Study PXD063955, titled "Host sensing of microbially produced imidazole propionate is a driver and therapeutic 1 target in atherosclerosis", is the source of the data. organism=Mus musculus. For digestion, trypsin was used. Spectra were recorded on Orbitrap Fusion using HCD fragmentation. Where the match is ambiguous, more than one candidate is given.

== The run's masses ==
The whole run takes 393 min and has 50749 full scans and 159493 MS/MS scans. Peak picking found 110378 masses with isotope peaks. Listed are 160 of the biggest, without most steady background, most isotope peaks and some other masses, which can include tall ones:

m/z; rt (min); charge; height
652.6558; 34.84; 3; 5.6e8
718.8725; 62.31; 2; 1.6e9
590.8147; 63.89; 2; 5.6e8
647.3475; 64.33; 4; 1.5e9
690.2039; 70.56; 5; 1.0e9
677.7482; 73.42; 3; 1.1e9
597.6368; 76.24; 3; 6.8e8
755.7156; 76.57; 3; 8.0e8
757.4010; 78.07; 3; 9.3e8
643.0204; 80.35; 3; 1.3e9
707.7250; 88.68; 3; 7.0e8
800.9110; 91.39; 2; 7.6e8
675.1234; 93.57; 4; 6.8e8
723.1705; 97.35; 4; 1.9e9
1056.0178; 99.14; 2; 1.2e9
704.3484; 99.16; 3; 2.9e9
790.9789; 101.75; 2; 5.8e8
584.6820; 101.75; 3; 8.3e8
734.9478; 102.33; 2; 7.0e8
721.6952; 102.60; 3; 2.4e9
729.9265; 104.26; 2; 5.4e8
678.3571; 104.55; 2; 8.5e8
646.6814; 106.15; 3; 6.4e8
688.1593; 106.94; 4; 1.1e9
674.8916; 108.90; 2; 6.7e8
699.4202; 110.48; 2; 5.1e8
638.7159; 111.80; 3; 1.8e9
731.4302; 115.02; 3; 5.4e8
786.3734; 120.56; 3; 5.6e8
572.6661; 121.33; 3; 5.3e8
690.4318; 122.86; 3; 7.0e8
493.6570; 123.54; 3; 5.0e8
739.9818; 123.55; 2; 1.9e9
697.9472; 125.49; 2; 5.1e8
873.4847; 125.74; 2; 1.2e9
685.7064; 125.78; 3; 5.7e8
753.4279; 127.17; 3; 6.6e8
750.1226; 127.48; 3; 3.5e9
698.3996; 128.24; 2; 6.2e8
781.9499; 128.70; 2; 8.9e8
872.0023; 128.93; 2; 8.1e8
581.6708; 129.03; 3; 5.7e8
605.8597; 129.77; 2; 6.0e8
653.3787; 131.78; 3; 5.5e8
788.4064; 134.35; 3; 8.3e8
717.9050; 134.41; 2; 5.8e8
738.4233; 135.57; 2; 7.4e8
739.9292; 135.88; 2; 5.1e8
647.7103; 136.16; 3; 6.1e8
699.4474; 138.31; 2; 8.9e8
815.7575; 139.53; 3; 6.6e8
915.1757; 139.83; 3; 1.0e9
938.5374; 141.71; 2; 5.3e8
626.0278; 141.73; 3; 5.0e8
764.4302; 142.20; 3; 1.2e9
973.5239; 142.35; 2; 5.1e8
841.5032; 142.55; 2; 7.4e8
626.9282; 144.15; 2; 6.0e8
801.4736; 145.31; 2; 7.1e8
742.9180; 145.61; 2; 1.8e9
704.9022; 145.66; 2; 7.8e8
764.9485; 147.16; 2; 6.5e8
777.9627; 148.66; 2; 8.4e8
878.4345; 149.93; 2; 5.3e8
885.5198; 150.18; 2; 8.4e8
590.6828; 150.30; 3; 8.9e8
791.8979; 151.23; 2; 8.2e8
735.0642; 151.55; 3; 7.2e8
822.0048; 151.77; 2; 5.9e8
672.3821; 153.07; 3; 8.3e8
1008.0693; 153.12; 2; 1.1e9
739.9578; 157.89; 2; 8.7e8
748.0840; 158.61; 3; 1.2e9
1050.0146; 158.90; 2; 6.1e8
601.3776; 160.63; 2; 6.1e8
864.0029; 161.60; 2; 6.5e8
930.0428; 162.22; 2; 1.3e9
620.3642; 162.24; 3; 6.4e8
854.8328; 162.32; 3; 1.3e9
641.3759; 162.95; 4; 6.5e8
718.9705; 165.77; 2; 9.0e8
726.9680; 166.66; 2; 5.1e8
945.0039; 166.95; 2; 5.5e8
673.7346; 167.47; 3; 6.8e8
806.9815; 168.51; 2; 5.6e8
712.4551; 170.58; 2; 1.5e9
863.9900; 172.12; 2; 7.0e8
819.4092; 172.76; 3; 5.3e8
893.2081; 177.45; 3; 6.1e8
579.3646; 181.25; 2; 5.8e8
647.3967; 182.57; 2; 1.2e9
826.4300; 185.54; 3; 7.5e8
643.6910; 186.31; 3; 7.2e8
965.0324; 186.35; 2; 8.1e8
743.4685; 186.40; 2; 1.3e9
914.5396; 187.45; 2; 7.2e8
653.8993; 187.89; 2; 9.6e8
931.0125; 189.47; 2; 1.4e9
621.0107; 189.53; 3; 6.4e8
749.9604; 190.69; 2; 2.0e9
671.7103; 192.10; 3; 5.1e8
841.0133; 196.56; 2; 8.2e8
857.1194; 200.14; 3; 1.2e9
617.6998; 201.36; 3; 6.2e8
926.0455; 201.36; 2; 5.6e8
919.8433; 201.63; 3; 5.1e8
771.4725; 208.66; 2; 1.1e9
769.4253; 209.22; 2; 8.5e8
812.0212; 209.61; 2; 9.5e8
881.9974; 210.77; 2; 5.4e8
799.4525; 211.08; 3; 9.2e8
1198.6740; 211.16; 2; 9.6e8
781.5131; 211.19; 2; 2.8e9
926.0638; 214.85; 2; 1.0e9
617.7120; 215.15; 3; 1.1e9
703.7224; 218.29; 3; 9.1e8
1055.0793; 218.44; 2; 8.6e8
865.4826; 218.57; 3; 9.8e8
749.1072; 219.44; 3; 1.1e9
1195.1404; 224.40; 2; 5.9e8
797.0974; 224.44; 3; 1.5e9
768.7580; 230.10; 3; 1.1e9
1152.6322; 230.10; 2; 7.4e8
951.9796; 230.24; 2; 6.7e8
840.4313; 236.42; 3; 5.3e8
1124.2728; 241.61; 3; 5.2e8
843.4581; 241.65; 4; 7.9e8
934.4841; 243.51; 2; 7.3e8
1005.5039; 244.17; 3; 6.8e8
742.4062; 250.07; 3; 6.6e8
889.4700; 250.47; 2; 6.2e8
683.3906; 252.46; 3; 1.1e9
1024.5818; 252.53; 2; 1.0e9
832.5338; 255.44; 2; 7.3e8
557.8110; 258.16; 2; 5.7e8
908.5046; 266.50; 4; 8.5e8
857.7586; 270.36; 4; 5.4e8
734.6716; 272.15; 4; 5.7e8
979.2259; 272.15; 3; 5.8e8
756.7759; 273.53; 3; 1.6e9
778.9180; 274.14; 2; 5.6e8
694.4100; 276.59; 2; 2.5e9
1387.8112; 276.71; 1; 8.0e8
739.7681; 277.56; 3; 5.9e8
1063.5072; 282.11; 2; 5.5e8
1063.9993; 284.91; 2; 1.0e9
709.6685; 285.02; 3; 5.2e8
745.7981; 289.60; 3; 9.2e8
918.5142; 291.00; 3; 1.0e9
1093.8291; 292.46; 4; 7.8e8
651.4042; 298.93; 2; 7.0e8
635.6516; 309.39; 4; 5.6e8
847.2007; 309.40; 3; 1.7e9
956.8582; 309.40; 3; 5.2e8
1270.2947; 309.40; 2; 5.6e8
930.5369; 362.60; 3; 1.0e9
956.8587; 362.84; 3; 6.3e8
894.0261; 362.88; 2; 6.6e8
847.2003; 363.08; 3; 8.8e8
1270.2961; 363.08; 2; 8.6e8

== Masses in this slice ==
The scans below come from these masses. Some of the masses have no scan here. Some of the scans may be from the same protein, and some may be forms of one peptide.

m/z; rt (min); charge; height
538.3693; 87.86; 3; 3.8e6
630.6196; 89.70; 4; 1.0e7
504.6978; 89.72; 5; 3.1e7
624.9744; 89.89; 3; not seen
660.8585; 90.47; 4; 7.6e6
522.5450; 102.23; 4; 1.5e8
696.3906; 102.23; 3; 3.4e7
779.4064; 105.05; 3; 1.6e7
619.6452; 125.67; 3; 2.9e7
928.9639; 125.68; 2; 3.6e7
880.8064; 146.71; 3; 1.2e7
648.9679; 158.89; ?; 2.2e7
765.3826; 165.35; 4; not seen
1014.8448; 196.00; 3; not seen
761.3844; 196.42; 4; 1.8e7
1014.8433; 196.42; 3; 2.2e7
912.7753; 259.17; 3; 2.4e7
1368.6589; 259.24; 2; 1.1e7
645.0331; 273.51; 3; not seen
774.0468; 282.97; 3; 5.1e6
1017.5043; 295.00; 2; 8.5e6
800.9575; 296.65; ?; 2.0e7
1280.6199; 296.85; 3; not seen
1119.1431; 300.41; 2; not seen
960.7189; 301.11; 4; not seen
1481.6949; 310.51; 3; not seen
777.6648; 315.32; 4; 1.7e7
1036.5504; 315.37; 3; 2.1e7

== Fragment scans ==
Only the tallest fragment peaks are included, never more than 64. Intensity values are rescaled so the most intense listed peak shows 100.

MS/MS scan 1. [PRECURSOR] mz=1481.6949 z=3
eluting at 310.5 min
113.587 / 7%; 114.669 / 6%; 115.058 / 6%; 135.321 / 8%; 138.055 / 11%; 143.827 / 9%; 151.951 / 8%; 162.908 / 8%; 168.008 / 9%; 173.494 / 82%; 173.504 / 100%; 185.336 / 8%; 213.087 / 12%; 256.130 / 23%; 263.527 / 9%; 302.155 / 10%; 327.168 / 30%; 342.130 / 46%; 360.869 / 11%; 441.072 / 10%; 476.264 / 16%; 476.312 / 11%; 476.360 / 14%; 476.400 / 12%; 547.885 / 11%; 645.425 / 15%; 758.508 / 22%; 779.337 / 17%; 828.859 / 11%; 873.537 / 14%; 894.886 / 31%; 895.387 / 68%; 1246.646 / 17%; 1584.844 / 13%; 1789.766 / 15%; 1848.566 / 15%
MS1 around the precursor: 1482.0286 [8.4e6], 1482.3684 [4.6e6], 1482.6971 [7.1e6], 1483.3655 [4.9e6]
ID: [+304.2071]-LGLGIDEDEVTAEEPSAAVPDEIPPLEGDEDASRMEEVD
Certainty: low, 60%
Lower-ranked matches: anything else [low, 40%]
Source protein: Heat shock protein HSP 90-beta (Hsp90ab1, P11499), if the peptide is right
Ions assigned:
894.886 → y16++
758.508 → b5
1246.646 → b9
645.425 → b4
873.537 → b6

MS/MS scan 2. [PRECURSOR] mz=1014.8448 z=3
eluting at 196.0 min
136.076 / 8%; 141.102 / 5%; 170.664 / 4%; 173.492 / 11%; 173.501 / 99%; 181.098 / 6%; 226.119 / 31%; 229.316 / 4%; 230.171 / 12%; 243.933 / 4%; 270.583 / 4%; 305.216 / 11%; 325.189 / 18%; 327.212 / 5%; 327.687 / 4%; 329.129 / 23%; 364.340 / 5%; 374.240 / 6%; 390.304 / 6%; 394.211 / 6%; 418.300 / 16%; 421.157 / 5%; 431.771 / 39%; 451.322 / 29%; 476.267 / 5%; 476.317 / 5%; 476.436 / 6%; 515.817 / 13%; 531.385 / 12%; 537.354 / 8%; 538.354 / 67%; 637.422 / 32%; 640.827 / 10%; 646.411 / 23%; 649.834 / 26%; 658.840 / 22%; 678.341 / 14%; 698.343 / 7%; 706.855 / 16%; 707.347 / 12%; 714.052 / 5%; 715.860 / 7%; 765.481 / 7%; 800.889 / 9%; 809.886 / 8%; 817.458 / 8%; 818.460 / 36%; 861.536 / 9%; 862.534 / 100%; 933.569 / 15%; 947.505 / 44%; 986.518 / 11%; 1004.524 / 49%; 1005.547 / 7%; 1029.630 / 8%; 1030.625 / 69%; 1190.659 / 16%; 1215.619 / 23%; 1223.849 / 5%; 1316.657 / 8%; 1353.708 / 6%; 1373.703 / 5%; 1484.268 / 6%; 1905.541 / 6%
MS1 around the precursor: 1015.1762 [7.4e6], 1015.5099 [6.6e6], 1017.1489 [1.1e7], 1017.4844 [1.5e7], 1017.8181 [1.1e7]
ID: [+304.2071]-LLDGDEGPNTGGMGAYC[+57.0215]PAPQVSK[+304.2071]
Certainty: very high, 99%
Source protein: Trifunctional purine biosynthetic protein adenosine-3 (Gart, Q64737)
Ions assigned:
862.534 → y5
1030.625 → y7
538.354 → y2
1004.524 → b7
947.505 → b6
431.771 → y5++
818.460 → b5
637.422 → y3
226.119 → internal PQ
451.322 → y1
329.129 → internal C[+57.0215]PA
646.411 → b3
1215.619 → b9
325.189 → internal PQV
418.300 → b1
1190.659 → y8
933.569 → y6
515.817 → y7++
531.385 → b2
305.216 → whole tag
986.518 → b7-H2O
136.076 → Y immonium
765.481 → y4
390.304 → a1
394.211 → internal PAPQ
1353.708 → y9
374.240 → y4-H2O++
1373.703 → b11
421.157 → internal YC[+57.0215]P

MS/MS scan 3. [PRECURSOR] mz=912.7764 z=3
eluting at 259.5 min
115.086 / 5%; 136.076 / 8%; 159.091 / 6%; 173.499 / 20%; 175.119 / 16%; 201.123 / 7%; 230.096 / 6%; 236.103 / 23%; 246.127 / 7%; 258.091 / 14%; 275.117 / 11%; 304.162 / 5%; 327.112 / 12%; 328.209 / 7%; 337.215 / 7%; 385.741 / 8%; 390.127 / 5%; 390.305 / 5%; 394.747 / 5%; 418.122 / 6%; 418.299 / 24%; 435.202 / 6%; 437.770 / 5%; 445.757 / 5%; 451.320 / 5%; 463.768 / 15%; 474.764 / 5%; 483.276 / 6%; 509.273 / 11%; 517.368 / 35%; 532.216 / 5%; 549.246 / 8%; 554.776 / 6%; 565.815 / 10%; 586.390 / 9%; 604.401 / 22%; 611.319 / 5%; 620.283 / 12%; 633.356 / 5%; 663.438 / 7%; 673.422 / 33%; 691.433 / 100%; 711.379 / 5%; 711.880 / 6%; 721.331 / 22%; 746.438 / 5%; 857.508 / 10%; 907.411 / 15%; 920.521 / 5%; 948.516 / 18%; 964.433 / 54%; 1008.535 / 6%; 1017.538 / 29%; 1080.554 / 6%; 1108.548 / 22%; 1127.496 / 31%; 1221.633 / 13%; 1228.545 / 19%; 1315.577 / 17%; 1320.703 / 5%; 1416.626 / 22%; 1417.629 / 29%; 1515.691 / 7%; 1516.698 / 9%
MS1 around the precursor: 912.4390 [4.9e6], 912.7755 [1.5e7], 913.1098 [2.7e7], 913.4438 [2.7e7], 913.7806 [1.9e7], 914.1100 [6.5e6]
ID: [+304.2071]-LVSSPC[+57.0215]C[+57.0215]IVTSTYGWTANMER
Certainty: very high, 99%
Source protein: Heat shock protein HSP 90-beta (Hsp90ab1, P11499)
Ions assigned:
691.433 → b4
964.433 → y8
517.368 → b2
673.422 → b4-H2O
1127.496 → y9
1417.629 → y12 isotope
418.299 → b1
1108.548 → b7
604.401 → b3
1416.626 → y12
721.331 → y6
1228.545 → y10
948.516 → b6
1315.577 → y11
175.119 → y1
907.411 → y7
258.091 → internal PC[+57.0215]
1221.633 → b8
620.283 → y5
586.390 → b3-H2O
1516.698 → y13 isotope
136.076 → Y immonium
549.246 → y4
201.123 → internal VT
1515.691 → y13
663.438 → a4
435.202 → y3
418.122 → internal PC[+57.0215]C[+57.0215]
1080.554 → a7
230.096 → internal PC[+57.0215]-CO
159.091 → W immonium
390.305 → a1
532.216 → y4-NH3
304.162 → y2
920.521 → a6
1320.703 → b9

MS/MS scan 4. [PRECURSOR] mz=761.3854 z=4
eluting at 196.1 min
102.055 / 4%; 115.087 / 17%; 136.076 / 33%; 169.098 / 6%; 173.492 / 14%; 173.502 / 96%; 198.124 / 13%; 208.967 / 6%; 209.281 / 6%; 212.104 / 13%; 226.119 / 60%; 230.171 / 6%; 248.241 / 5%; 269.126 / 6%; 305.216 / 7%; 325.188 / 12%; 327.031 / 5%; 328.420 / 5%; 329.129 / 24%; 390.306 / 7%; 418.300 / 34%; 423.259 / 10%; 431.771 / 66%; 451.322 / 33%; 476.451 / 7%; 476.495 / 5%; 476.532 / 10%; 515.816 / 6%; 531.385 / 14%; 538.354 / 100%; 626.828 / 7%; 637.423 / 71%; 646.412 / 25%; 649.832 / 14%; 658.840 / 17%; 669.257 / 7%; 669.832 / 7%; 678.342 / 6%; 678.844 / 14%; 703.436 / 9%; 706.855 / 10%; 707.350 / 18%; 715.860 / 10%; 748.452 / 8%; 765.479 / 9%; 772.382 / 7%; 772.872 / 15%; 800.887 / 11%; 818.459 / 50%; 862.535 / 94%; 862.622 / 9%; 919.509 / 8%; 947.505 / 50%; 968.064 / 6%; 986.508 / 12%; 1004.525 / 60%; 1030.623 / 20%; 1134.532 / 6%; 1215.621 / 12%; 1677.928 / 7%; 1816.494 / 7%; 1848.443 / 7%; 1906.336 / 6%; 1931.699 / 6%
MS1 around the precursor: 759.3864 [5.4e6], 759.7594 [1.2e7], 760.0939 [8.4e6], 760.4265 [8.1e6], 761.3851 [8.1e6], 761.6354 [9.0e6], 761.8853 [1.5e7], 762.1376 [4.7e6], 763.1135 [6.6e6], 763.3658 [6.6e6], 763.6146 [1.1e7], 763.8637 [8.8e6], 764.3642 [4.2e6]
The same neutral mass as scan 2, at another charge and at about the same time. Shared peaks include that scan's y1, y2, y3, y4, y5, y5++, y7 and y7++.
ID: [+304.2071]-LLDGDEGPNTGGMGAYC[+57.0215]PAPQVSK[+304.2071]
Certainty: very high, 99%
Source protein: Trifunctional purine biosynthetic protein adenosine-3 (Gart, Q64737)
Ions assigned:
538.354 → y2
862.535 → y5
637.423 → y3
431.771 → y5++
226.119 → internal PQ
1004.525 → b7
947.505 → b6
818.459 → b5
418.300 → b1
136.076 → Y immonium
451.322 → y1
646.412 → b3
329.129 → internal C[+57.0215]PA
1030.623 → y7
531.385 → b2
212.104 → internal PN
198.124 → internal PQ-CO
1215.621 → b9
986.508 → b7-H2O
325.188 → internal PQV
423.259 → y5-NH3++
765.479 → y4
703.436 → b4
748.452 → y4-NH3
919.509 → a6
390.306 → a1
305.216 → whole tag
169.098 → internal PA
269.126 → internal GPN
515.816 → y7++
102.055 → E immonium

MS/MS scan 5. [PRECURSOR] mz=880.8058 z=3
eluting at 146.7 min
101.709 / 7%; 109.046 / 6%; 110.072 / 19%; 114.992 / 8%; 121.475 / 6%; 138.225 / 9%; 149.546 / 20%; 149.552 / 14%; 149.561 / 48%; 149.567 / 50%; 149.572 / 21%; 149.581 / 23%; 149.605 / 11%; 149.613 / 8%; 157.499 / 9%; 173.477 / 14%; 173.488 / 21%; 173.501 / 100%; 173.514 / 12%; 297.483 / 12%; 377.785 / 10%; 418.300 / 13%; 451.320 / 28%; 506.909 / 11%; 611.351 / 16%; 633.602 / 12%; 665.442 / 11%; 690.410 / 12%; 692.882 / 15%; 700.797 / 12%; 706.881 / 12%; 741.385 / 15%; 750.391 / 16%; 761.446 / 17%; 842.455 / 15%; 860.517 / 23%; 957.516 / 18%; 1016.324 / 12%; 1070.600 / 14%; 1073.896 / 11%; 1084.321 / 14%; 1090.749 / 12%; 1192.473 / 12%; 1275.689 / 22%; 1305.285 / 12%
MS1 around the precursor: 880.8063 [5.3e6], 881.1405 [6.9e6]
ID: [+304.2071]-ISNAAVSVNDHSALAQFC[+57.0215]K[+304.2071]
Certainty: very high, 99%
Source protein: Trifunctional purine biosynthetic protein adenosine-3 (Gart, Q64737)
Ions assigned:
451.320 → y1
860.517 → b6
1275.689 → b10
110.072 → H immonium
957.516 → y5
761.446 → b5
611.351 → y2
750.391 → b12++
842.455 → b14++
1070.600 → y6
418.300 → b1
706.881 → b11++
690.410 → b4

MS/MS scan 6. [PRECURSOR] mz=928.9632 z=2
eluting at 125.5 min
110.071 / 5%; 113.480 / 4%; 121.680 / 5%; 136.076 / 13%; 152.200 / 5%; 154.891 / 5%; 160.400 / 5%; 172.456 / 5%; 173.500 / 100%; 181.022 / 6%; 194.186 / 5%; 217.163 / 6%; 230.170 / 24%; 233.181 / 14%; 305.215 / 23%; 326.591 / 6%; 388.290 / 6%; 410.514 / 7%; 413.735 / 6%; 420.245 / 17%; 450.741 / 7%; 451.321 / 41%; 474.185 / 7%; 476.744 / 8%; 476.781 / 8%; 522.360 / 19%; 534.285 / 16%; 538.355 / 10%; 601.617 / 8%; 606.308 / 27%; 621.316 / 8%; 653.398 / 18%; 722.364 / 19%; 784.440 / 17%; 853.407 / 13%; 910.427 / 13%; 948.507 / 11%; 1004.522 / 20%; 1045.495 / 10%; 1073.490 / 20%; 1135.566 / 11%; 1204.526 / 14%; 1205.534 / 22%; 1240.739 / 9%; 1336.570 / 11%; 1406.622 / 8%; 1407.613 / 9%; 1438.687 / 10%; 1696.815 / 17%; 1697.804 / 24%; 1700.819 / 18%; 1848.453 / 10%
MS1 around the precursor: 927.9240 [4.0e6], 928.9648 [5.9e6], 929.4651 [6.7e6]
ID: [+304.2071]-DNSTMGYMMAK[+304.2071]
Certainty: very high, 99%
Source protein: Heat shock protein HSP 90-beta (Hsp90ab1, P11499)
Ions assigned:
451.321 → y1
305.215 → whole tag
1073.490 → b7
1004.522 → y6
722.364 → b4
522.360 → y2
653.398 → y3
420.245 → b1
784.440 → y4
534.285 → b2
1204.526 → b8
136.076 → Y immonium
910.427 → b6
853.407 → b5
1135.566 → y7
1045.495 → a7
1407.613 → b10 isotope
1406.622 → b10
621.316 → b3

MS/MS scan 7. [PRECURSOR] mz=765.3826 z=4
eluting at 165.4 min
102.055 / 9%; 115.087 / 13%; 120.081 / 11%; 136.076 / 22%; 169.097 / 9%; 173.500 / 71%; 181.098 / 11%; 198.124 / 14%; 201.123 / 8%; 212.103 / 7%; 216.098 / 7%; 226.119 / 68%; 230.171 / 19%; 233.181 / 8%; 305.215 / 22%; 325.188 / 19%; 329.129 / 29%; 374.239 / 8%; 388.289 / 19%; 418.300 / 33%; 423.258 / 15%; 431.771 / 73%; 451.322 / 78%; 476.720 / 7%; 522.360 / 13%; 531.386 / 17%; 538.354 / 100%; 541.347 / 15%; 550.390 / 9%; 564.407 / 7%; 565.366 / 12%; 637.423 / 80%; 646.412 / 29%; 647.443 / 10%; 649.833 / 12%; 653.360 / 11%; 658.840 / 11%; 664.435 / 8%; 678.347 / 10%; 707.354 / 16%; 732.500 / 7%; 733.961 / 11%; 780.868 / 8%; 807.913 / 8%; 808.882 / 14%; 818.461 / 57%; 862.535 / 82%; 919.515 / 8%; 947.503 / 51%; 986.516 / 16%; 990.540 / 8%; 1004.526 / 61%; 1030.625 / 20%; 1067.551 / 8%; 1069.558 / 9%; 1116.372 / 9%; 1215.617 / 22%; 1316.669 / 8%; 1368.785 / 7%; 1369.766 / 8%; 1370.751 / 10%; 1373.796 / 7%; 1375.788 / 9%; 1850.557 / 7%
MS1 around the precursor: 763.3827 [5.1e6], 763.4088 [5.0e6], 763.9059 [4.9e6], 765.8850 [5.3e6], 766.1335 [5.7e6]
Relative to scan 2, the neutral mass is about 15.99 Da heavier. Shared peaks include scan 2's b7, b9, y1, y2, y3, y5, y5++ and y7.
ID: [+304.2071]-LLDGDEGPNTGGM[+15.9949]GAYC[+57.0215]PAPQVSK[+304.2071]
Certainty: very high, 99%
Source protein: Trifunctional purine biosynthetic protein adenosine-3 (Gart, Q64737)
Ions assigned:
538.354 → y2
862.535 → y5
637.423 → y3
451.322 → y1
431.771 → y5++
226.119 → internal PQ
1004.526 → b7
818.461 → b5
947.503 → b6
418.300 → b1
329.129 → internal C[+57.0215]PA
646.412 → b3
136.076 → Y immonium
1215.617 → b9
305.215 → whole tag
1030.625 → y7
325.188 → internal PQV
531.386 → b2
986.516 → b7-H2O
423.258 → y5-NH3++
198.124 → internal PQ-CO
102.055 → E immonium
169.097 → internal PA
374.239 → y4-H2O++
1316.669 → b10
919.515 → a6
216.098 → internal NT
212.103 → internal PN

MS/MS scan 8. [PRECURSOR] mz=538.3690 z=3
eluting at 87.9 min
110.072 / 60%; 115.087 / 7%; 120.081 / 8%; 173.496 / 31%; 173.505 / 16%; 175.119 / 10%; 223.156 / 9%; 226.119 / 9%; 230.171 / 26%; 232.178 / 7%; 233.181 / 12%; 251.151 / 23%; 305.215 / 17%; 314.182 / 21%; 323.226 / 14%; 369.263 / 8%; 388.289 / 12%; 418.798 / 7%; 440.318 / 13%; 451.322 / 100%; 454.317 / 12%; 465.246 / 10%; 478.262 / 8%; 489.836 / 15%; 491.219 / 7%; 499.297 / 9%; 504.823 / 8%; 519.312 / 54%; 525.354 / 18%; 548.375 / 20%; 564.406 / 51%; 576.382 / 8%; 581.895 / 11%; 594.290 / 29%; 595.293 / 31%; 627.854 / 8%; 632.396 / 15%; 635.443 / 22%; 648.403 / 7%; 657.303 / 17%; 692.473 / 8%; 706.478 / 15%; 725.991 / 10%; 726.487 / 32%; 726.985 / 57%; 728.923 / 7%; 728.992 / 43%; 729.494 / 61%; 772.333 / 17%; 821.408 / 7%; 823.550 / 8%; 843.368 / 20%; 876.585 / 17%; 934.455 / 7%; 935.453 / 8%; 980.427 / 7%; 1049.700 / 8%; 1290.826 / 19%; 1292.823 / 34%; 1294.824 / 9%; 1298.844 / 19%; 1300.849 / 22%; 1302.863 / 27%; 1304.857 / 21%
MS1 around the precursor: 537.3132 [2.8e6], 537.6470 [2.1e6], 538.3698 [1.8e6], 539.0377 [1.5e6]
ID: [+304.2071]-K[+304.2071]GLAALK[+304.2071]
Certainty: very high, 98%
Source protein: Trifunctional purine biosynthetic protein adenosine-3 (Gart, Q64737)
Ions assigned:
451.322 → y1
564.406 → y2
635.443 → y3
525.354 → b5++
876.585 → y6
305.215 → whole tag
706.478 → y4
489.836 → b4++
454.317 → b3++
581.895 → b6++
369.263 → b1++
1049.700 → b5

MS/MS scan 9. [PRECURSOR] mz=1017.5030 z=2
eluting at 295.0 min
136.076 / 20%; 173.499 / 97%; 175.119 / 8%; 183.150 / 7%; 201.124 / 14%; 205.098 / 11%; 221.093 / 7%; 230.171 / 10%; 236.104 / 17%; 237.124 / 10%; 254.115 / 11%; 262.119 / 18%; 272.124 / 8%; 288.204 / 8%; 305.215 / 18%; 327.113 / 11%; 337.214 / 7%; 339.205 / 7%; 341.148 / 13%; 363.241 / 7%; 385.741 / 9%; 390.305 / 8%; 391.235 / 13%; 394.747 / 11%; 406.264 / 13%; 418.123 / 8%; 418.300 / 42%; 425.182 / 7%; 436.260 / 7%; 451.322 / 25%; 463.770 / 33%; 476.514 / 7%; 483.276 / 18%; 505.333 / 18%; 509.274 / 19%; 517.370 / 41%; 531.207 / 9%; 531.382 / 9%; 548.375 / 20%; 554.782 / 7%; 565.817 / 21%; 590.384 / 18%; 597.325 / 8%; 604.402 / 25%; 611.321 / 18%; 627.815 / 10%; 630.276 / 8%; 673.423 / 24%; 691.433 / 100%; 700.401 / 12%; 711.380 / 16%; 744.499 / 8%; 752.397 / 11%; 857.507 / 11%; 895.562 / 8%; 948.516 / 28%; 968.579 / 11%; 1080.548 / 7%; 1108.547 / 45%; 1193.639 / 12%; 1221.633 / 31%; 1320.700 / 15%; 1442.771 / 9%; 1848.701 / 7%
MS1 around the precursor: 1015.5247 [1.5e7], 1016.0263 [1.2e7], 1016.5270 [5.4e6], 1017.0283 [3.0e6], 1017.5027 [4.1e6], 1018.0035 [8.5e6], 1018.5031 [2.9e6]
Compared with scan 3, this peptide measures about 702.32 Da lighter. The peaks in common include that scan's b1, b2, b3, b4, b6, b7, b8 and b9. Moved by the same mass: scan 3's y7 to 205.098 (y1 here), y8 to 262.119 (y2 here), y9 to 425.182 (y3 here).
ID: [+304.2071]-LVSSPC[+57.0215]C[+57.0215]IVTSTYGW
Certainty: very high, 99%
Source protein: Heat shock protein HSP 90-beta (Hsp90ab1, P11499)
Ions assigned:
691.433 → b4
1108.547 → b7
418.300 → b1
517.370 → b2
1221.633 → b8
948.516 → b6
604.402 → b3
673.423 → b4-H2O
136.076 → Y immonium
305.215 → whole tag
262.119 → y2
1320.700 → b9
1193.639 → a8
254.115 → internal SSP-H2O
205.098 → y1
531.207 → internal PC[+57.0215]C[+57.0215]I
390.305 → a1
272.124 → internal SSP
418.123 → internal PC[+57.0215]C[+57.0215]
630.276 → internal PC[+57.0215]C[+57.0215]IV
1080.548 → a7
425.182 → y3

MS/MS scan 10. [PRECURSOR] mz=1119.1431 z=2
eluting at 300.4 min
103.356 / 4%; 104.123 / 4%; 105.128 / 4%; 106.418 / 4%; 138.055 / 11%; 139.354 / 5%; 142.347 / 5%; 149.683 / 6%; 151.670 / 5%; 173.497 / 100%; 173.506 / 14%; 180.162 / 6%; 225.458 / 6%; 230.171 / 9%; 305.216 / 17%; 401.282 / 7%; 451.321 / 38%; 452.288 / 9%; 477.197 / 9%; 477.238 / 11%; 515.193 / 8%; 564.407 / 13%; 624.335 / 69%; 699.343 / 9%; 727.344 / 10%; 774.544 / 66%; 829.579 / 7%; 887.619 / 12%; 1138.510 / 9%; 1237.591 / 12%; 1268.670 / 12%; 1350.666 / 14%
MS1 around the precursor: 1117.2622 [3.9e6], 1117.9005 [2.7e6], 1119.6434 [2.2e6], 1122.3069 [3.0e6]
ID: [+304.2071]-FGDPEC[+57.0215]QVILPLLK[+304.2071]
Certainty: very high, 99%
Source protein: Trifunctional purine biosynthetic protein adenosine-3 (Gart, Q64737)
Ions assigned:
624.335 → b3
774.544 → y4
451.321 → y1
305.216 → whole tag
1350.666 → b9
564.407 → y2
1237.591 → b8
727.344 → internal PEC[+57.0215]QVI
452.288 → b1
1138.510 → b7
515.193 → internal PEC[+57.0215]Q

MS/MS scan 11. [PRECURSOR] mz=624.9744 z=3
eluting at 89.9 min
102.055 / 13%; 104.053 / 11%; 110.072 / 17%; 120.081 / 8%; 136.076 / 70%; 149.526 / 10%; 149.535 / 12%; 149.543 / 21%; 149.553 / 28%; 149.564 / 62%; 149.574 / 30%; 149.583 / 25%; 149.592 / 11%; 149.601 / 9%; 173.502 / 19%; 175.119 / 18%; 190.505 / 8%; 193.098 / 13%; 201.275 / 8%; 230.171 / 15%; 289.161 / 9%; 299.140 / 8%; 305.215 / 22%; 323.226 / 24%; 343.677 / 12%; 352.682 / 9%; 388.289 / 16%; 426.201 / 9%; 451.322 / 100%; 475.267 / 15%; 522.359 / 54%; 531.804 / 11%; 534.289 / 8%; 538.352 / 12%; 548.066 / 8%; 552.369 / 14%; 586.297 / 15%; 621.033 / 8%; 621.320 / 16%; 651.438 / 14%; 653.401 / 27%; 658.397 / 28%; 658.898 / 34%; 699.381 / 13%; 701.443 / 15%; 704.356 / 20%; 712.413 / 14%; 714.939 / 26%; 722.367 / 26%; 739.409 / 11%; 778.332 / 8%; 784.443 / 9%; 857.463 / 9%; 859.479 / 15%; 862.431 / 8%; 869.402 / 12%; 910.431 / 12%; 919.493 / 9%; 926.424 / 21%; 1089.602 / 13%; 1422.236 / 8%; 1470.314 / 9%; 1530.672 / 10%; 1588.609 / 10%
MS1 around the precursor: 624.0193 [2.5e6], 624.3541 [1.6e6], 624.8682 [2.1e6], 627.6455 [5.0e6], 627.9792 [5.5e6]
Relative to scan 6, this peptide measures about 15.99 Da heavier. Recurring here: that scan's b2, b3, b4, y1, y2, y3 and y4. Moved by the same mass: that scan's b5 to 869.402, b6 to 926.424.
ID: [+304.2071]-DNSTM[+15.9949]GYMMAK[+304.2071]
Certainty: very high, 99%
Source protein: Heat shock protein HSP 90-beta (Hsp90ab1, P11499)
Ions assigned:
451.322 → y1
136.076 → Y immonium
522.359 → y2
653.401 → y3
722.367 → b4
305.215 → whole tag
926.424 → b6
704.356 → b4-H2O
621.320 → b3
869.402 → b5
104.053 → M immonium
784.443 → y4
862.431 → b6-CH4SO
534.289 → b2

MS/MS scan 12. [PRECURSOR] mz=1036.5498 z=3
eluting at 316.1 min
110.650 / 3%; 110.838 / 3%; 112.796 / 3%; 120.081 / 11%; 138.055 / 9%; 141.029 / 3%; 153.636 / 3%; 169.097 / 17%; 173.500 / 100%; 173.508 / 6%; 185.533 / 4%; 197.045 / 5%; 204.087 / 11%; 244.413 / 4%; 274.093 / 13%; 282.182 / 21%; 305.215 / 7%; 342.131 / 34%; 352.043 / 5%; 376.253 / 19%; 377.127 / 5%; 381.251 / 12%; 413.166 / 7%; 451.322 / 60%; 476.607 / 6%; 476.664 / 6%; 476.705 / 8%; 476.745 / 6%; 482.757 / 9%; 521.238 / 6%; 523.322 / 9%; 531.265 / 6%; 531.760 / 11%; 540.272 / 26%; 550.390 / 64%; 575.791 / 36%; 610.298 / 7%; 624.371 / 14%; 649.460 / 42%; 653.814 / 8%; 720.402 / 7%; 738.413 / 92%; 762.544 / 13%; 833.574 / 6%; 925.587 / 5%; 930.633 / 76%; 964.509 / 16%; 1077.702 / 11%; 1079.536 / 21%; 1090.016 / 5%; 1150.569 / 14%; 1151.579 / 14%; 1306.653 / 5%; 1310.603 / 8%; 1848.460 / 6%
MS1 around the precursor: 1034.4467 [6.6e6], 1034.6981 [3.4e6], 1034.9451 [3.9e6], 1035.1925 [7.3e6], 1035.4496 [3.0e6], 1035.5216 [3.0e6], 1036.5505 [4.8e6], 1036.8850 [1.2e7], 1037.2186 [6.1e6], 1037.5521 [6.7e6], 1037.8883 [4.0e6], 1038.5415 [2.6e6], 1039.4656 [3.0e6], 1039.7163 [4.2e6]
ID: [+304.2071]-AFTNPEDAC[+57.0215]SFITSANFPALVVK[+304.2071]
Certainty: very high, 99%
Source protein: Trifunctional purine biosynthetic protein adenosine-3 (Gart, Q64737)
Ions assigned:
738.413 → b4
930.633 → y6
550.390 → y2
451.322 → y1
649.460 → y3
342.131 → internal PED
282.182 → internal PAL
1079.536 → b7
376.253 → b1
169.097 → internal PA
964.509 → b6
1151.579 → b8 isotope
624.371 → b3
1150.569 → b8
762.544 → y4
381.251 → internal PALV
120.081 → F immonium
1077.702 → y7
523.322 → b2
1310.603 → b9
720.402 → b4-H2O
413.166 → internal PEDA
305.215 → whole tag
833.574 → y5

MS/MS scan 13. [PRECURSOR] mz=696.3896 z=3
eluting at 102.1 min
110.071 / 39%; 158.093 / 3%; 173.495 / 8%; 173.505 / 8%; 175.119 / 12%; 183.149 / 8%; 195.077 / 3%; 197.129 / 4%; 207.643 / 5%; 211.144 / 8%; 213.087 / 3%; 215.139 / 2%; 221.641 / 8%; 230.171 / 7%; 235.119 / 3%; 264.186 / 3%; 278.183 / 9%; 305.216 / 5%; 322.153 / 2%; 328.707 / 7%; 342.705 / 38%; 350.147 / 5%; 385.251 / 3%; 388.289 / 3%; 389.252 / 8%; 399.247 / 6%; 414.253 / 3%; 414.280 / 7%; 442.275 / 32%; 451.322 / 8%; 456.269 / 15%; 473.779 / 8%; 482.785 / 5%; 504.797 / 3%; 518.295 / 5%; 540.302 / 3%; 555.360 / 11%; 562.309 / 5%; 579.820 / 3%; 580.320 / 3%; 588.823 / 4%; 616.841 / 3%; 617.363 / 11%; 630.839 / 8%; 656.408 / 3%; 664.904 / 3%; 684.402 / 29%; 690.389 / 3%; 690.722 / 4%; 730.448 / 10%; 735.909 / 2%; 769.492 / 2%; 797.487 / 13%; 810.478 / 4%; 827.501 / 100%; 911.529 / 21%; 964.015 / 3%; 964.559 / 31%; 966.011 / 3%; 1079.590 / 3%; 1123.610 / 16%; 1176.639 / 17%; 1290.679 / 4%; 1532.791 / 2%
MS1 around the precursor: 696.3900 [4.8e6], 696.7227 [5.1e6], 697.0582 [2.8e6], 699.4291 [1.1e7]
ID: [+304.2071]-HLEINPDHPIVETLR
Certainty: very high, 99%
Source protein: Heat shock protein HSP 90-beta (Hsp90ab1, P11499)
Ions assigned:
827.501 → y7
110.071 → H immonium
342.705 → b3++
442.275 → b1
964.559 → y8
684.402 → b3
911.529 → b5
1176.639 → y10
1123.610 → b7
456.269 → b5++
797.487 → b4
175.119 → y1
555.360 → b2
617.363 → y5
730.448 → y6
278.183 → b2++
389.252 → y3
473.779 → y8-H2O++
183.149 → internal PI-CO
221.641 → b1++
630.839 → b8++
211.144 → internal PI
414.280 → a1
399.247 → b4++
562.309 → b7++
482.785 → y8++
350.147 → internal PDH
305.216 → whole tag
518.295 → y4
1290.679 → y11
588.823 → y10++
197.129 → internal TL-H2O
810.478 → y7-NH3
690.722 → parent-NH3+++
414.253 → y7++
504.797 → b6++
540.302 → y9++
235.119 → internal HP
158.093 → y1-NH3
213.087 → internal PD
580.320 → y10-H2O++ isotope
1079.590 → y9
579.820 → y10-H2O++
656.408 → a3
690.389 → parent-H2O+++
735.909 → b10++
769.492 → a4
215.139 → internal TL

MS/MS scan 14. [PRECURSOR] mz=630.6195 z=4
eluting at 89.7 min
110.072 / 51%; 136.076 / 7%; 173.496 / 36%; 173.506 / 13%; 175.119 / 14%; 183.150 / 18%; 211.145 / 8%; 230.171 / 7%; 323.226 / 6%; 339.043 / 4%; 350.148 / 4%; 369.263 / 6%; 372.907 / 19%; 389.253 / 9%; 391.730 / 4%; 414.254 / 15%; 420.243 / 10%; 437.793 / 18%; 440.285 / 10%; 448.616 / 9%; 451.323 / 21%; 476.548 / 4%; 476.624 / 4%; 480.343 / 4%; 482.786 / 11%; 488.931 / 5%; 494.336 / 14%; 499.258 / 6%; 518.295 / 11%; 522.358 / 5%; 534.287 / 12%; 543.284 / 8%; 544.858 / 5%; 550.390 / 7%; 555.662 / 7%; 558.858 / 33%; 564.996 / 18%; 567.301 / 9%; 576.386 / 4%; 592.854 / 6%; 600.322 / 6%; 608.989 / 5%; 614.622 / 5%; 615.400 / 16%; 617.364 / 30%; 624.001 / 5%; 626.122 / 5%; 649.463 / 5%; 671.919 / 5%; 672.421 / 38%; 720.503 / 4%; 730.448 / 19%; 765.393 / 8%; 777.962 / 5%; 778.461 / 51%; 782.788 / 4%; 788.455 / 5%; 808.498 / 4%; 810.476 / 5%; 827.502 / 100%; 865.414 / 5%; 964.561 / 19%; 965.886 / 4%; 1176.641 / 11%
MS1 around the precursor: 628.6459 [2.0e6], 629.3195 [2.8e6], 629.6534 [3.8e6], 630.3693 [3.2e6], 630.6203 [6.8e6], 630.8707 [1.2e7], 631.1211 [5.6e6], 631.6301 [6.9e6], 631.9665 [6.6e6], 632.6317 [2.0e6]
Relative to scan 13, the neutral mass is about 432.30 Da heavier. Shared peaks include that scan's y4, y5, y6, y7, y7++, y8, y8++ and y10. Moved by the same mass, divided by the ion's charge: scan 13's b1++ to 437.793 (b2++ here), b2++ to 494.336 (b3++ here), b3++ to 558.858 (b4++ here), b4++ to 615.400 (b5++ here), b5++ to 672.421 (b6++ here).
ID: [+304.2071]-K[+304.2071]HLEINPDHPIVETLR
Certainty: very high, 99%
Source protein: Heat shock protein HSP 90-beta (Hsp90ab1, P11499)
Ions assigned:
827.502 → y7
110.072 → H immonium
778.461 → b8++
672.421 → b6++
558.858 → b4++
617.364 → y5
964.561 → y8
730.448 → y6
372.907 → b4+++
437.793 → b2++
183.150 → internal PI-CO
564.996 → b9+++
615.400 → b5++
414.254 → y7++
175.119 → y1
494.336 → b3++
482.786 → y8++
1176.641 → y10
518.295 → y4
389.253 → y3
448.616 → b6+++
211.145 → internal PI
369.263 → b1++
626.122 → parent-H2O++++
810.476 → y7-NH3
350.148 → internal PDH

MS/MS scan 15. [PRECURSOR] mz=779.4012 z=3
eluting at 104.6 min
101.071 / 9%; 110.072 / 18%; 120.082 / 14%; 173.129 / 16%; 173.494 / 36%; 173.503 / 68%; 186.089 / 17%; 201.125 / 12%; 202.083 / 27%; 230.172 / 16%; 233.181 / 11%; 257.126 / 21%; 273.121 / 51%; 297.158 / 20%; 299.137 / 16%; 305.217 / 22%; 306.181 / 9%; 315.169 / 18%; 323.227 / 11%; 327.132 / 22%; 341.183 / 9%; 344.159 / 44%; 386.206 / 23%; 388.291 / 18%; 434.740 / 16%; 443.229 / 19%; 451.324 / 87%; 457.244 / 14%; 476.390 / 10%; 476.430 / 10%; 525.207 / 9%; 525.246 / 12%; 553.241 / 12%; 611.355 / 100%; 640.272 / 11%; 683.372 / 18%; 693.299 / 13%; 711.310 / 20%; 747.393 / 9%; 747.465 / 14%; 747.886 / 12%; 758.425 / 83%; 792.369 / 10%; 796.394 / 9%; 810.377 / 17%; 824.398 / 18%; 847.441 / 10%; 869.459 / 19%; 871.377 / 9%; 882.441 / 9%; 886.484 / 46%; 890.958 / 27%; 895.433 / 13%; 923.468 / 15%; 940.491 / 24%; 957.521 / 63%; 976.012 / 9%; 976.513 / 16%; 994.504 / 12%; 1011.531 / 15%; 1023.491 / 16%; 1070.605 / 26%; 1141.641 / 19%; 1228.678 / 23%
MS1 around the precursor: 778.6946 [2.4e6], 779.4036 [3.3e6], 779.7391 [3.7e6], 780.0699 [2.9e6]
Compared with scan 5, this peptide measures about 304.21 Da lighter. The peaks in common include scan 5's y1, y2, y5 and y6. Moved by the same mass: that scan's b4 to 386.206, b5 to 457.244.
ID: ISNAAVSVNDHSALAQFC[+57.0215]K[+304.2071]
Certainty: very high, 99%
Source protein: Trifunctional purine biosynthetic protein adenosine-3 (Gart, Q64737)
Ions assigned:
611.355 → y2
451.324 → y1
758.425 → y3
957.521 → y5
273.121 → internal SNA
886.484 → y4
344.159 → internal SNAA
202.083 → internal SN
890.958 → y13++
1070.605 → y6
940.491 → y14++
386.206 → b4
1228.678 → y8
305.217 → whole tag
257.126 → internal NAA
297.158 → b3-H2O
869.459 → y4-NH3
1141.641 → y7
110.072 → H immonium
683.372 → y9++
315.169 → b3
186.089 → internal NA
976.513 → y15++ isotope
173.129 → a2
1011.531 → y16++
457.244 → b5
120.082 → F immonium
201.125 → b2
847.441 → y12++
976.012 → y15++
101.071 → Q immonium
306.181 → y2++
882.441 → y13-NH3++

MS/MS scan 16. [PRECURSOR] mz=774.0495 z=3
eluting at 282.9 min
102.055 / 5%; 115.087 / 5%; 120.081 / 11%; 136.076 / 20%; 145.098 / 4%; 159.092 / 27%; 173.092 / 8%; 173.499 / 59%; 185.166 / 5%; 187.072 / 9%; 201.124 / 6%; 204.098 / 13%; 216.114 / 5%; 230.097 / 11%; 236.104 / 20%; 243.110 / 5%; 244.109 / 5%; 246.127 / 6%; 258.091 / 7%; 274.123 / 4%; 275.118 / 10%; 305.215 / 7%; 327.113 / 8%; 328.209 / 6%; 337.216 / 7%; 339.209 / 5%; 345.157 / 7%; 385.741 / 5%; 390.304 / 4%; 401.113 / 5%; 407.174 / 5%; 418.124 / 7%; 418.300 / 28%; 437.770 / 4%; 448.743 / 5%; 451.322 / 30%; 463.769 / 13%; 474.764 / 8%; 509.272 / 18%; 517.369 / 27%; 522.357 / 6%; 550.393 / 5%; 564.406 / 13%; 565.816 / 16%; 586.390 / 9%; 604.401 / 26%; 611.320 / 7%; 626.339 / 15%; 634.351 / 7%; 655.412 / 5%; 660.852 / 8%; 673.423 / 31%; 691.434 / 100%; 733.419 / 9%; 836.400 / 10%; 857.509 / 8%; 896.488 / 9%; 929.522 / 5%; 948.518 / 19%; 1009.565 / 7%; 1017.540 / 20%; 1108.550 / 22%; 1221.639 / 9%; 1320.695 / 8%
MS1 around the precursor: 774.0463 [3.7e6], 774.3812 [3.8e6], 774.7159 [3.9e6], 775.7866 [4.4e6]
Compared with scan 9, the neutral mass is about 286.14 Da heavier. Recurring here: scan 9's b1, b2, b3, b4, b6, b7, b8 and b9.
ID: [+304.2071]-LVSSPC[+57.0215]C[+57.0215]IVTSTYGWTAN
Certainty: very high, 99%
Source protein: Heat shock protein HSP 90-beta (Hsp90ab1, P11499)
Ions assigned:
691.434 → b4
673.423 → b4-H2O
418.300 → b1
517.369 → b2
159.092 → W immonium
604.401 → b3
1108.550 → b7
136.076 → Y immonium
948.518 → b6
204.098 → y2
230.097 → internal PC[+57.0215]-CO
586.390 → b3-H2O
1221.639 → b8
187.072 → y2-NH3
173.092 → internal TA
1320.695 → b9
258.091 → internal PC[+57.0215]
345.157 → internal GWT
305.215 → whole tag
418.124 → internal PC[+57.0215]C[+57.0215]
201.124 → internal VT
246.127 → internal C[+57.0215]I-CO
407.174 → internal YGW
244.109 → internal GW
216.114 → internal GW-CO
390.304 → a1
274.123 → internal C[+57.0215]I
145.098 → internal TA-CO

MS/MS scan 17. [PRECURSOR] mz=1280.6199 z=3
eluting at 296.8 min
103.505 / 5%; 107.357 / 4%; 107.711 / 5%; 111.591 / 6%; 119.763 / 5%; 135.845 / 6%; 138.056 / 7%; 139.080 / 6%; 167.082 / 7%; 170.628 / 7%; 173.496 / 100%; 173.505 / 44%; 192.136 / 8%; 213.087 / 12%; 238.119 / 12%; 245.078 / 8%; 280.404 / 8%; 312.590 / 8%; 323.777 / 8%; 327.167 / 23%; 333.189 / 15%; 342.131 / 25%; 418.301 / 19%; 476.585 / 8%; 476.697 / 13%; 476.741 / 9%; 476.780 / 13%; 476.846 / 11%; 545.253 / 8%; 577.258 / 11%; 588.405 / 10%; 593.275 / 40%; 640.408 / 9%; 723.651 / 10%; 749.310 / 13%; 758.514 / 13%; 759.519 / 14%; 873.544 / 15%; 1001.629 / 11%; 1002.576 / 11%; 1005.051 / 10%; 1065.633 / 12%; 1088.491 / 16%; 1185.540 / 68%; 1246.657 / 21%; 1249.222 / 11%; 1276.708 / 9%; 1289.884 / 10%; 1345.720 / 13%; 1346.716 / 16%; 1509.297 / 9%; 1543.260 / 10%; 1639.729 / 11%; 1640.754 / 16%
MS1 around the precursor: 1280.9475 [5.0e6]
ID: [+304.2071]-LGLGIDEDEVTAEEPSAAVPDEIPPLEGDEDASR
Certainty: high, 90%
Source protein: Heat shock protein HSP 90-beta (Hsp90ab1, P11499)
Ions assigned:
1185.540 → y11
593.275 → y11++
342.131 → internal PDE
327.167 → internal PSAA
1246.657 → b9
418.301 → b1
1088.491 → y10
1346.716 → b10 isotope
333.189 → y3
873.544 → b6
1345.720 → b10
749.310 → y7
758.514 → b5
1002.576 → b7
577.258 → y5
588.405 → b3

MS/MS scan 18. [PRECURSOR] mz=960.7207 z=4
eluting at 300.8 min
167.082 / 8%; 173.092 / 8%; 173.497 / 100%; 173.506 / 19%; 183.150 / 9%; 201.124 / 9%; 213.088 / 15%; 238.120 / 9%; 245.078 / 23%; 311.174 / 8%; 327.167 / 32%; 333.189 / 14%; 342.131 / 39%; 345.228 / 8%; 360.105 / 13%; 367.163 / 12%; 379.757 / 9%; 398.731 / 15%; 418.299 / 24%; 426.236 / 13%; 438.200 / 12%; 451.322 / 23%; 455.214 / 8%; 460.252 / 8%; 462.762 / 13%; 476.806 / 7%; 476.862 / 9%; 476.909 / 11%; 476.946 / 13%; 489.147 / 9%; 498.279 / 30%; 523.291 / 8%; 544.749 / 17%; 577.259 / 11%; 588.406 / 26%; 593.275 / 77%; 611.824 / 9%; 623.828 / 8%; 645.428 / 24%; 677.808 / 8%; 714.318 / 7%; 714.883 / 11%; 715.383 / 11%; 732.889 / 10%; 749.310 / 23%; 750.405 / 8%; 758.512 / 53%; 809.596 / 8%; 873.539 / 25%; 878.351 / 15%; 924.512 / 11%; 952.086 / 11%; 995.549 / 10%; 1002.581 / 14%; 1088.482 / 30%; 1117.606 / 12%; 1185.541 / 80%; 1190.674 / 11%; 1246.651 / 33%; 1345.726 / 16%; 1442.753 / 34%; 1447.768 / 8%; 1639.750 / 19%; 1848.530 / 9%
The same neutral mass as scan 17, in a different charge state, but 4 min later. The peaks in common include that scan's b9, b10, y3, y5, y7, y10, y11 and y11++.
ID: [+304.2071]-LGLGIDEDEVTAEEPSAAVPDEIPPLEGDEDASR
Certainty: high, 90%
Source protein: Heat shock protein HSP 90-beta (Hsp90ab1, P11499)
Ions assigned:
1185.541 → y11
593.275 → y11++
758.512 → b5
342.131 → internal PDE
1246.651 → b9
327.167 → internal PSAA
1088.482 → y10
588.406 → b3
873.539 → b6
418.299 → b1
645.428 → b4
245.078 → internal DE
749.310 → y7
1639.750 → y15
544.749 → y10++
1345.726 → b10
213.088 → internal PD
878.351 → y8
333.189 → y3
1002.581 → b7
426.236 → internal PSAAV
360.105 → internal DED
1117.606 → b8
577.259 → y5
201.124 → internal VT
489.147 → internal DEDE
173.092 → internal TA
523.291 → internal PSAAVP
455.214 → internal PDEI

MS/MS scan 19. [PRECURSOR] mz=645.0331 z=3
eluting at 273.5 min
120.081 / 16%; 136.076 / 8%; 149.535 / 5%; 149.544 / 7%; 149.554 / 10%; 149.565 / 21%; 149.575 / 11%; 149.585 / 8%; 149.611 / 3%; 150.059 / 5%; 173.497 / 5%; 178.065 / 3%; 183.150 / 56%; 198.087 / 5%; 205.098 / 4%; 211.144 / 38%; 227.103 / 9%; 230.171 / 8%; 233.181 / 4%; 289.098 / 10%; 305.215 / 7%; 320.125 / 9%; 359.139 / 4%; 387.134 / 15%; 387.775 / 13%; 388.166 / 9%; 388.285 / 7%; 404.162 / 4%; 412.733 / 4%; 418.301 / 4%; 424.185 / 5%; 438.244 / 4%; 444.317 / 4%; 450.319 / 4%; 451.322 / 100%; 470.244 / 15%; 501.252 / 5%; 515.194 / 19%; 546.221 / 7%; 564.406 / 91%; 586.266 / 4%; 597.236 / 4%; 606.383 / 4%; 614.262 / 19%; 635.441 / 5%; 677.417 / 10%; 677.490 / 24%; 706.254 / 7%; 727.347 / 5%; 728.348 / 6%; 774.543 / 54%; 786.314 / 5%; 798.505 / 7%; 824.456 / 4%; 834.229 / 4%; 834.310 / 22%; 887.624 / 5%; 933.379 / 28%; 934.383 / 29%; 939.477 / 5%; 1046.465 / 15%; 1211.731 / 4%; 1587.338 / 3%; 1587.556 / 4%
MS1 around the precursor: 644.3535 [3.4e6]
Compared with scan 10, this peptide measures about 304.19 Da lighter. Recurring here: scan 10's y1, y2 and y4. Shifted by that mass: scan 10's b7 to 834.310, b8 to 933.379, b9 to 1046.465.
ID: FGDPEC[+57.0215]QVILPLLK[+304.2071]
Certainty: very high, 99%
Source protein: Trifunctional purine biosynthetic protein adenosine-3 (Gart, Q64737)
Ions assigned:
451.322 → y1
564.406 → y2
183.150 → internal LP-CO
774.543 → y4
211.144 → internal LP
934.383 → b8 isotope
933.379 → b8
677.490 → y3
834.310 → b7
614.262 → internal PEC[+57.0215]QV
515.194 → internal PEC[+57.0215]Q
120.081 → F immonium
387.134 → internal PEC[+57.0215]
1046.465 → b9
387.775 → y4++
289.098 → internal C[+57.0215]Q
227.103 → internal PE
320.125 → b3
388.166 → internal C[+57.0215]QV
305.215 → whole tag
706.254 → b6
546.221 → b5
887.624 → y5
727.347 → internal PEC[+57.0215]QVI
501.252 → internal C[+57.0215]QVI
205.098 → b2
444.317 → y5++

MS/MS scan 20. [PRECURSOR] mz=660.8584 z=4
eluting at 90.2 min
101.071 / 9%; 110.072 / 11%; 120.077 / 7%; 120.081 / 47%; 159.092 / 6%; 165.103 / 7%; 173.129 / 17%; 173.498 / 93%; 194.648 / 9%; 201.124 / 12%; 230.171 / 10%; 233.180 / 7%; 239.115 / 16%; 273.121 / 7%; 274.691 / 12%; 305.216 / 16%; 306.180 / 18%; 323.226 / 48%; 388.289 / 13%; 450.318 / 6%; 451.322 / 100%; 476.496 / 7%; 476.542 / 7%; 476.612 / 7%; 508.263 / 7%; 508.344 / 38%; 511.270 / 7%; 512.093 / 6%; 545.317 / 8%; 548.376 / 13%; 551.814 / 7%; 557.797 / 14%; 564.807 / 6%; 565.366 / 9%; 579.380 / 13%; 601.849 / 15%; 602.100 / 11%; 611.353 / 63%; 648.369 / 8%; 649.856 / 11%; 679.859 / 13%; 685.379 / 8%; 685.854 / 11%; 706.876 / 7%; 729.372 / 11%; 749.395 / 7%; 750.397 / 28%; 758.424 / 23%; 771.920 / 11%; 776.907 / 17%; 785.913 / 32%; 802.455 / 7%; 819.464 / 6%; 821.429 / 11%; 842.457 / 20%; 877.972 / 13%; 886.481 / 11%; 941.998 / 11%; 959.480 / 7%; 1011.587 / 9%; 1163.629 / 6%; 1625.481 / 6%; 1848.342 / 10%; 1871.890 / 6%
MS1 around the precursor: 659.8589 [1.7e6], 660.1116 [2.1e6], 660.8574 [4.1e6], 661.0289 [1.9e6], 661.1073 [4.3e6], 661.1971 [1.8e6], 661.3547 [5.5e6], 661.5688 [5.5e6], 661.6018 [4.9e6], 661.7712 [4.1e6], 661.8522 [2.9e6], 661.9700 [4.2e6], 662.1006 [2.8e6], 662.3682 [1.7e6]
Same neutral mass as scan 5, in a different charge state, but 56 min earlier. Recurring here: scan 5's b11++, b12++, b14++, y1 and y2.
ID: [+304.2071]-ISNAAVSVNDHSALAQFC[+57.0215]K[+304.2071]
Certainty: high, 90%
Source protein: Trifunctional purine biosynthetic protein adenosine-3 (Gart, Q64737)
Ions assigned:
451.322 → y1
611.353 → y2
120.081 → F immonium
785.913 → b13++
750.397 → b12++
758.424 → y3
842.457 → b14++
306.180 → y2++
776.907 → b13-H2O++
305.216 → whole tag
877.972 → b15++
886.481 → y4
941.998 → b16++
110.072 → H immonium
101.071 → Q immonium
706.876 → b11++
273.121 → internal SNA

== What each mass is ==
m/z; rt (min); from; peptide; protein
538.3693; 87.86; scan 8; [+304.2071]-K[+304.2071]GLAALK[+304.2071]; Gart
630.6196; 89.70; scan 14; [+304.2071]-K[+304.2071]HLEINPDHPIVETLR; Hsp90ab1
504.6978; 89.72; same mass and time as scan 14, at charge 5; [+304.2071]-K[+304.2071]HLEINPDHPIVETLR; Hsp90ab1
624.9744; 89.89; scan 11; [+304.2071]-DNSTM[+15.9949]GYMMAK[+304.2071]; Hsp90ab1
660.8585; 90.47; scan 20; [+304.2071]-ISNAAVSVNDHSALAQFC[+57.0215]K[+304.2071]; Gart
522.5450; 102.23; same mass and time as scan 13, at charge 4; [+304.2071]-HLEINPDHPIVETLR; Hsp90ab1
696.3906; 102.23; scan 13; [+304.2071]-HLEINPDHPIVETLR; Hsp90ab1
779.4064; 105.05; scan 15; ISNAAVSVNDHSALAQFC[+57.0215]K[+304.2071]; Gart
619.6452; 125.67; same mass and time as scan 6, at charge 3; [+304.2071]-DNSTMGYMMAK[+304.2071]; Hsp90ab1
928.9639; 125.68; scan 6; [+304.2071]-DNSTMGYMMAK[+304.2071]; Hsp90ab1
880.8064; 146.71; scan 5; [+304.2071]-ISNAAVSVNDHSALAQFC[+57.0215]K[+304.2071]; Gart
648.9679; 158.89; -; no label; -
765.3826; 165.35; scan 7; [+304.2071]-LLDGDEGPNTGGM[+15.9949]GAYC[+57.0215]PAPQVSK[+304.2071]; Gart
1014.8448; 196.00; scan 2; [+304.2071]-LLDGDEGPNTGGMGAYC[+57.0215]PAPQVSK[+304.2071]; Gart
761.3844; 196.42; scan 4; [+304.2071]-LLDGDEGPNTGGMGAYC[+57.0215]PAPQVSK[+304.2071]; Gart
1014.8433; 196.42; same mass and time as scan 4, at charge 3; [+304.2071]-LLDGDEGPNTGGMGAYC[+57.0215]PAPQVSK[+304.2071]; Gart
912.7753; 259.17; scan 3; [+304.2071]-LVSSPC[+57.0215]C[+57.0215]IVTSTYGWTANMER; Hsp90ab1
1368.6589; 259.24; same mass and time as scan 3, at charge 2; [+304.2071]-LVSSPC[+57.0215]C[+57.0215]IVTSTYGWTANMER; Hsp90ab1
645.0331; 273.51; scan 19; FGDPEC[+57.0215]QVILPLLK[+304.2071]; Gart
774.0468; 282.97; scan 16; [+304.2071]-LVSSPC[+57.0215]C[+57.0215]IVTSTYGWTAN; Hsp90ab1
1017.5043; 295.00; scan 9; [+304.2071]-LVSSPC[+57.0215]C[+57.0215]IVTSTYGW; Hsp90ab1
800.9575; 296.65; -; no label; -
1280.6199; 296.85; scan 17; [+304.2071]-LGLGIDEDEVTAEEPSAAVPDEIPPLEGDEDASR; Hsp90ab1
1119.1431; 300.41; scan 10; [+304.2071]-FGDPEC[+57.0215]QVILPLLK[+304.2071]; Gart
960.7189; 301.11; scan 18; [+304.2071]-LGLGIDEDEVTAEEPSAAVPDEIPPLEGDEDASR; Hsp90ab1
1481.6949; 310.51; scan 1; [+304.2071]-LGLGIDEDEVTAEEPSAAVPDEIPPLEGDEDASRMEEVD (uncertain); Hsp90ab1, if the peptide is right
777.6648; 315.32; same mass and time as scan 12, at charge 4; [+304.2071]-AFTNPEDAC[+57.0215]SFITSANFPALVVK[+304.2071]; Gart
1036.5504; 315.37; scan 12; [+304.2071]-AFTNPEDAC[+57.0215]SFITSANFPALVVK[+304.2071]; Gart

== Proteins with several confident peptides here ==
- Scans 2, 4, 5, 7, 8, 10, 12, 15, 19 and 20: 5 peptides of Trifunctional purine biosynthetic protein adenosine-3 (Gart, Q64737). These scans cover residues 45-63, 126-148, 221-244, 293-306 and 405-411 of its 1010 residues.
- Scans 3, 6, 9, 11, 13, 14, 16, 17 and 18: 7 peptides of Heat shock protein HSP 90-beta (Hsp90ab1, P11499). These scans cover residues 584-604, 613-639 and 686-719 of its 724 residues. Scan 1 may belong here too.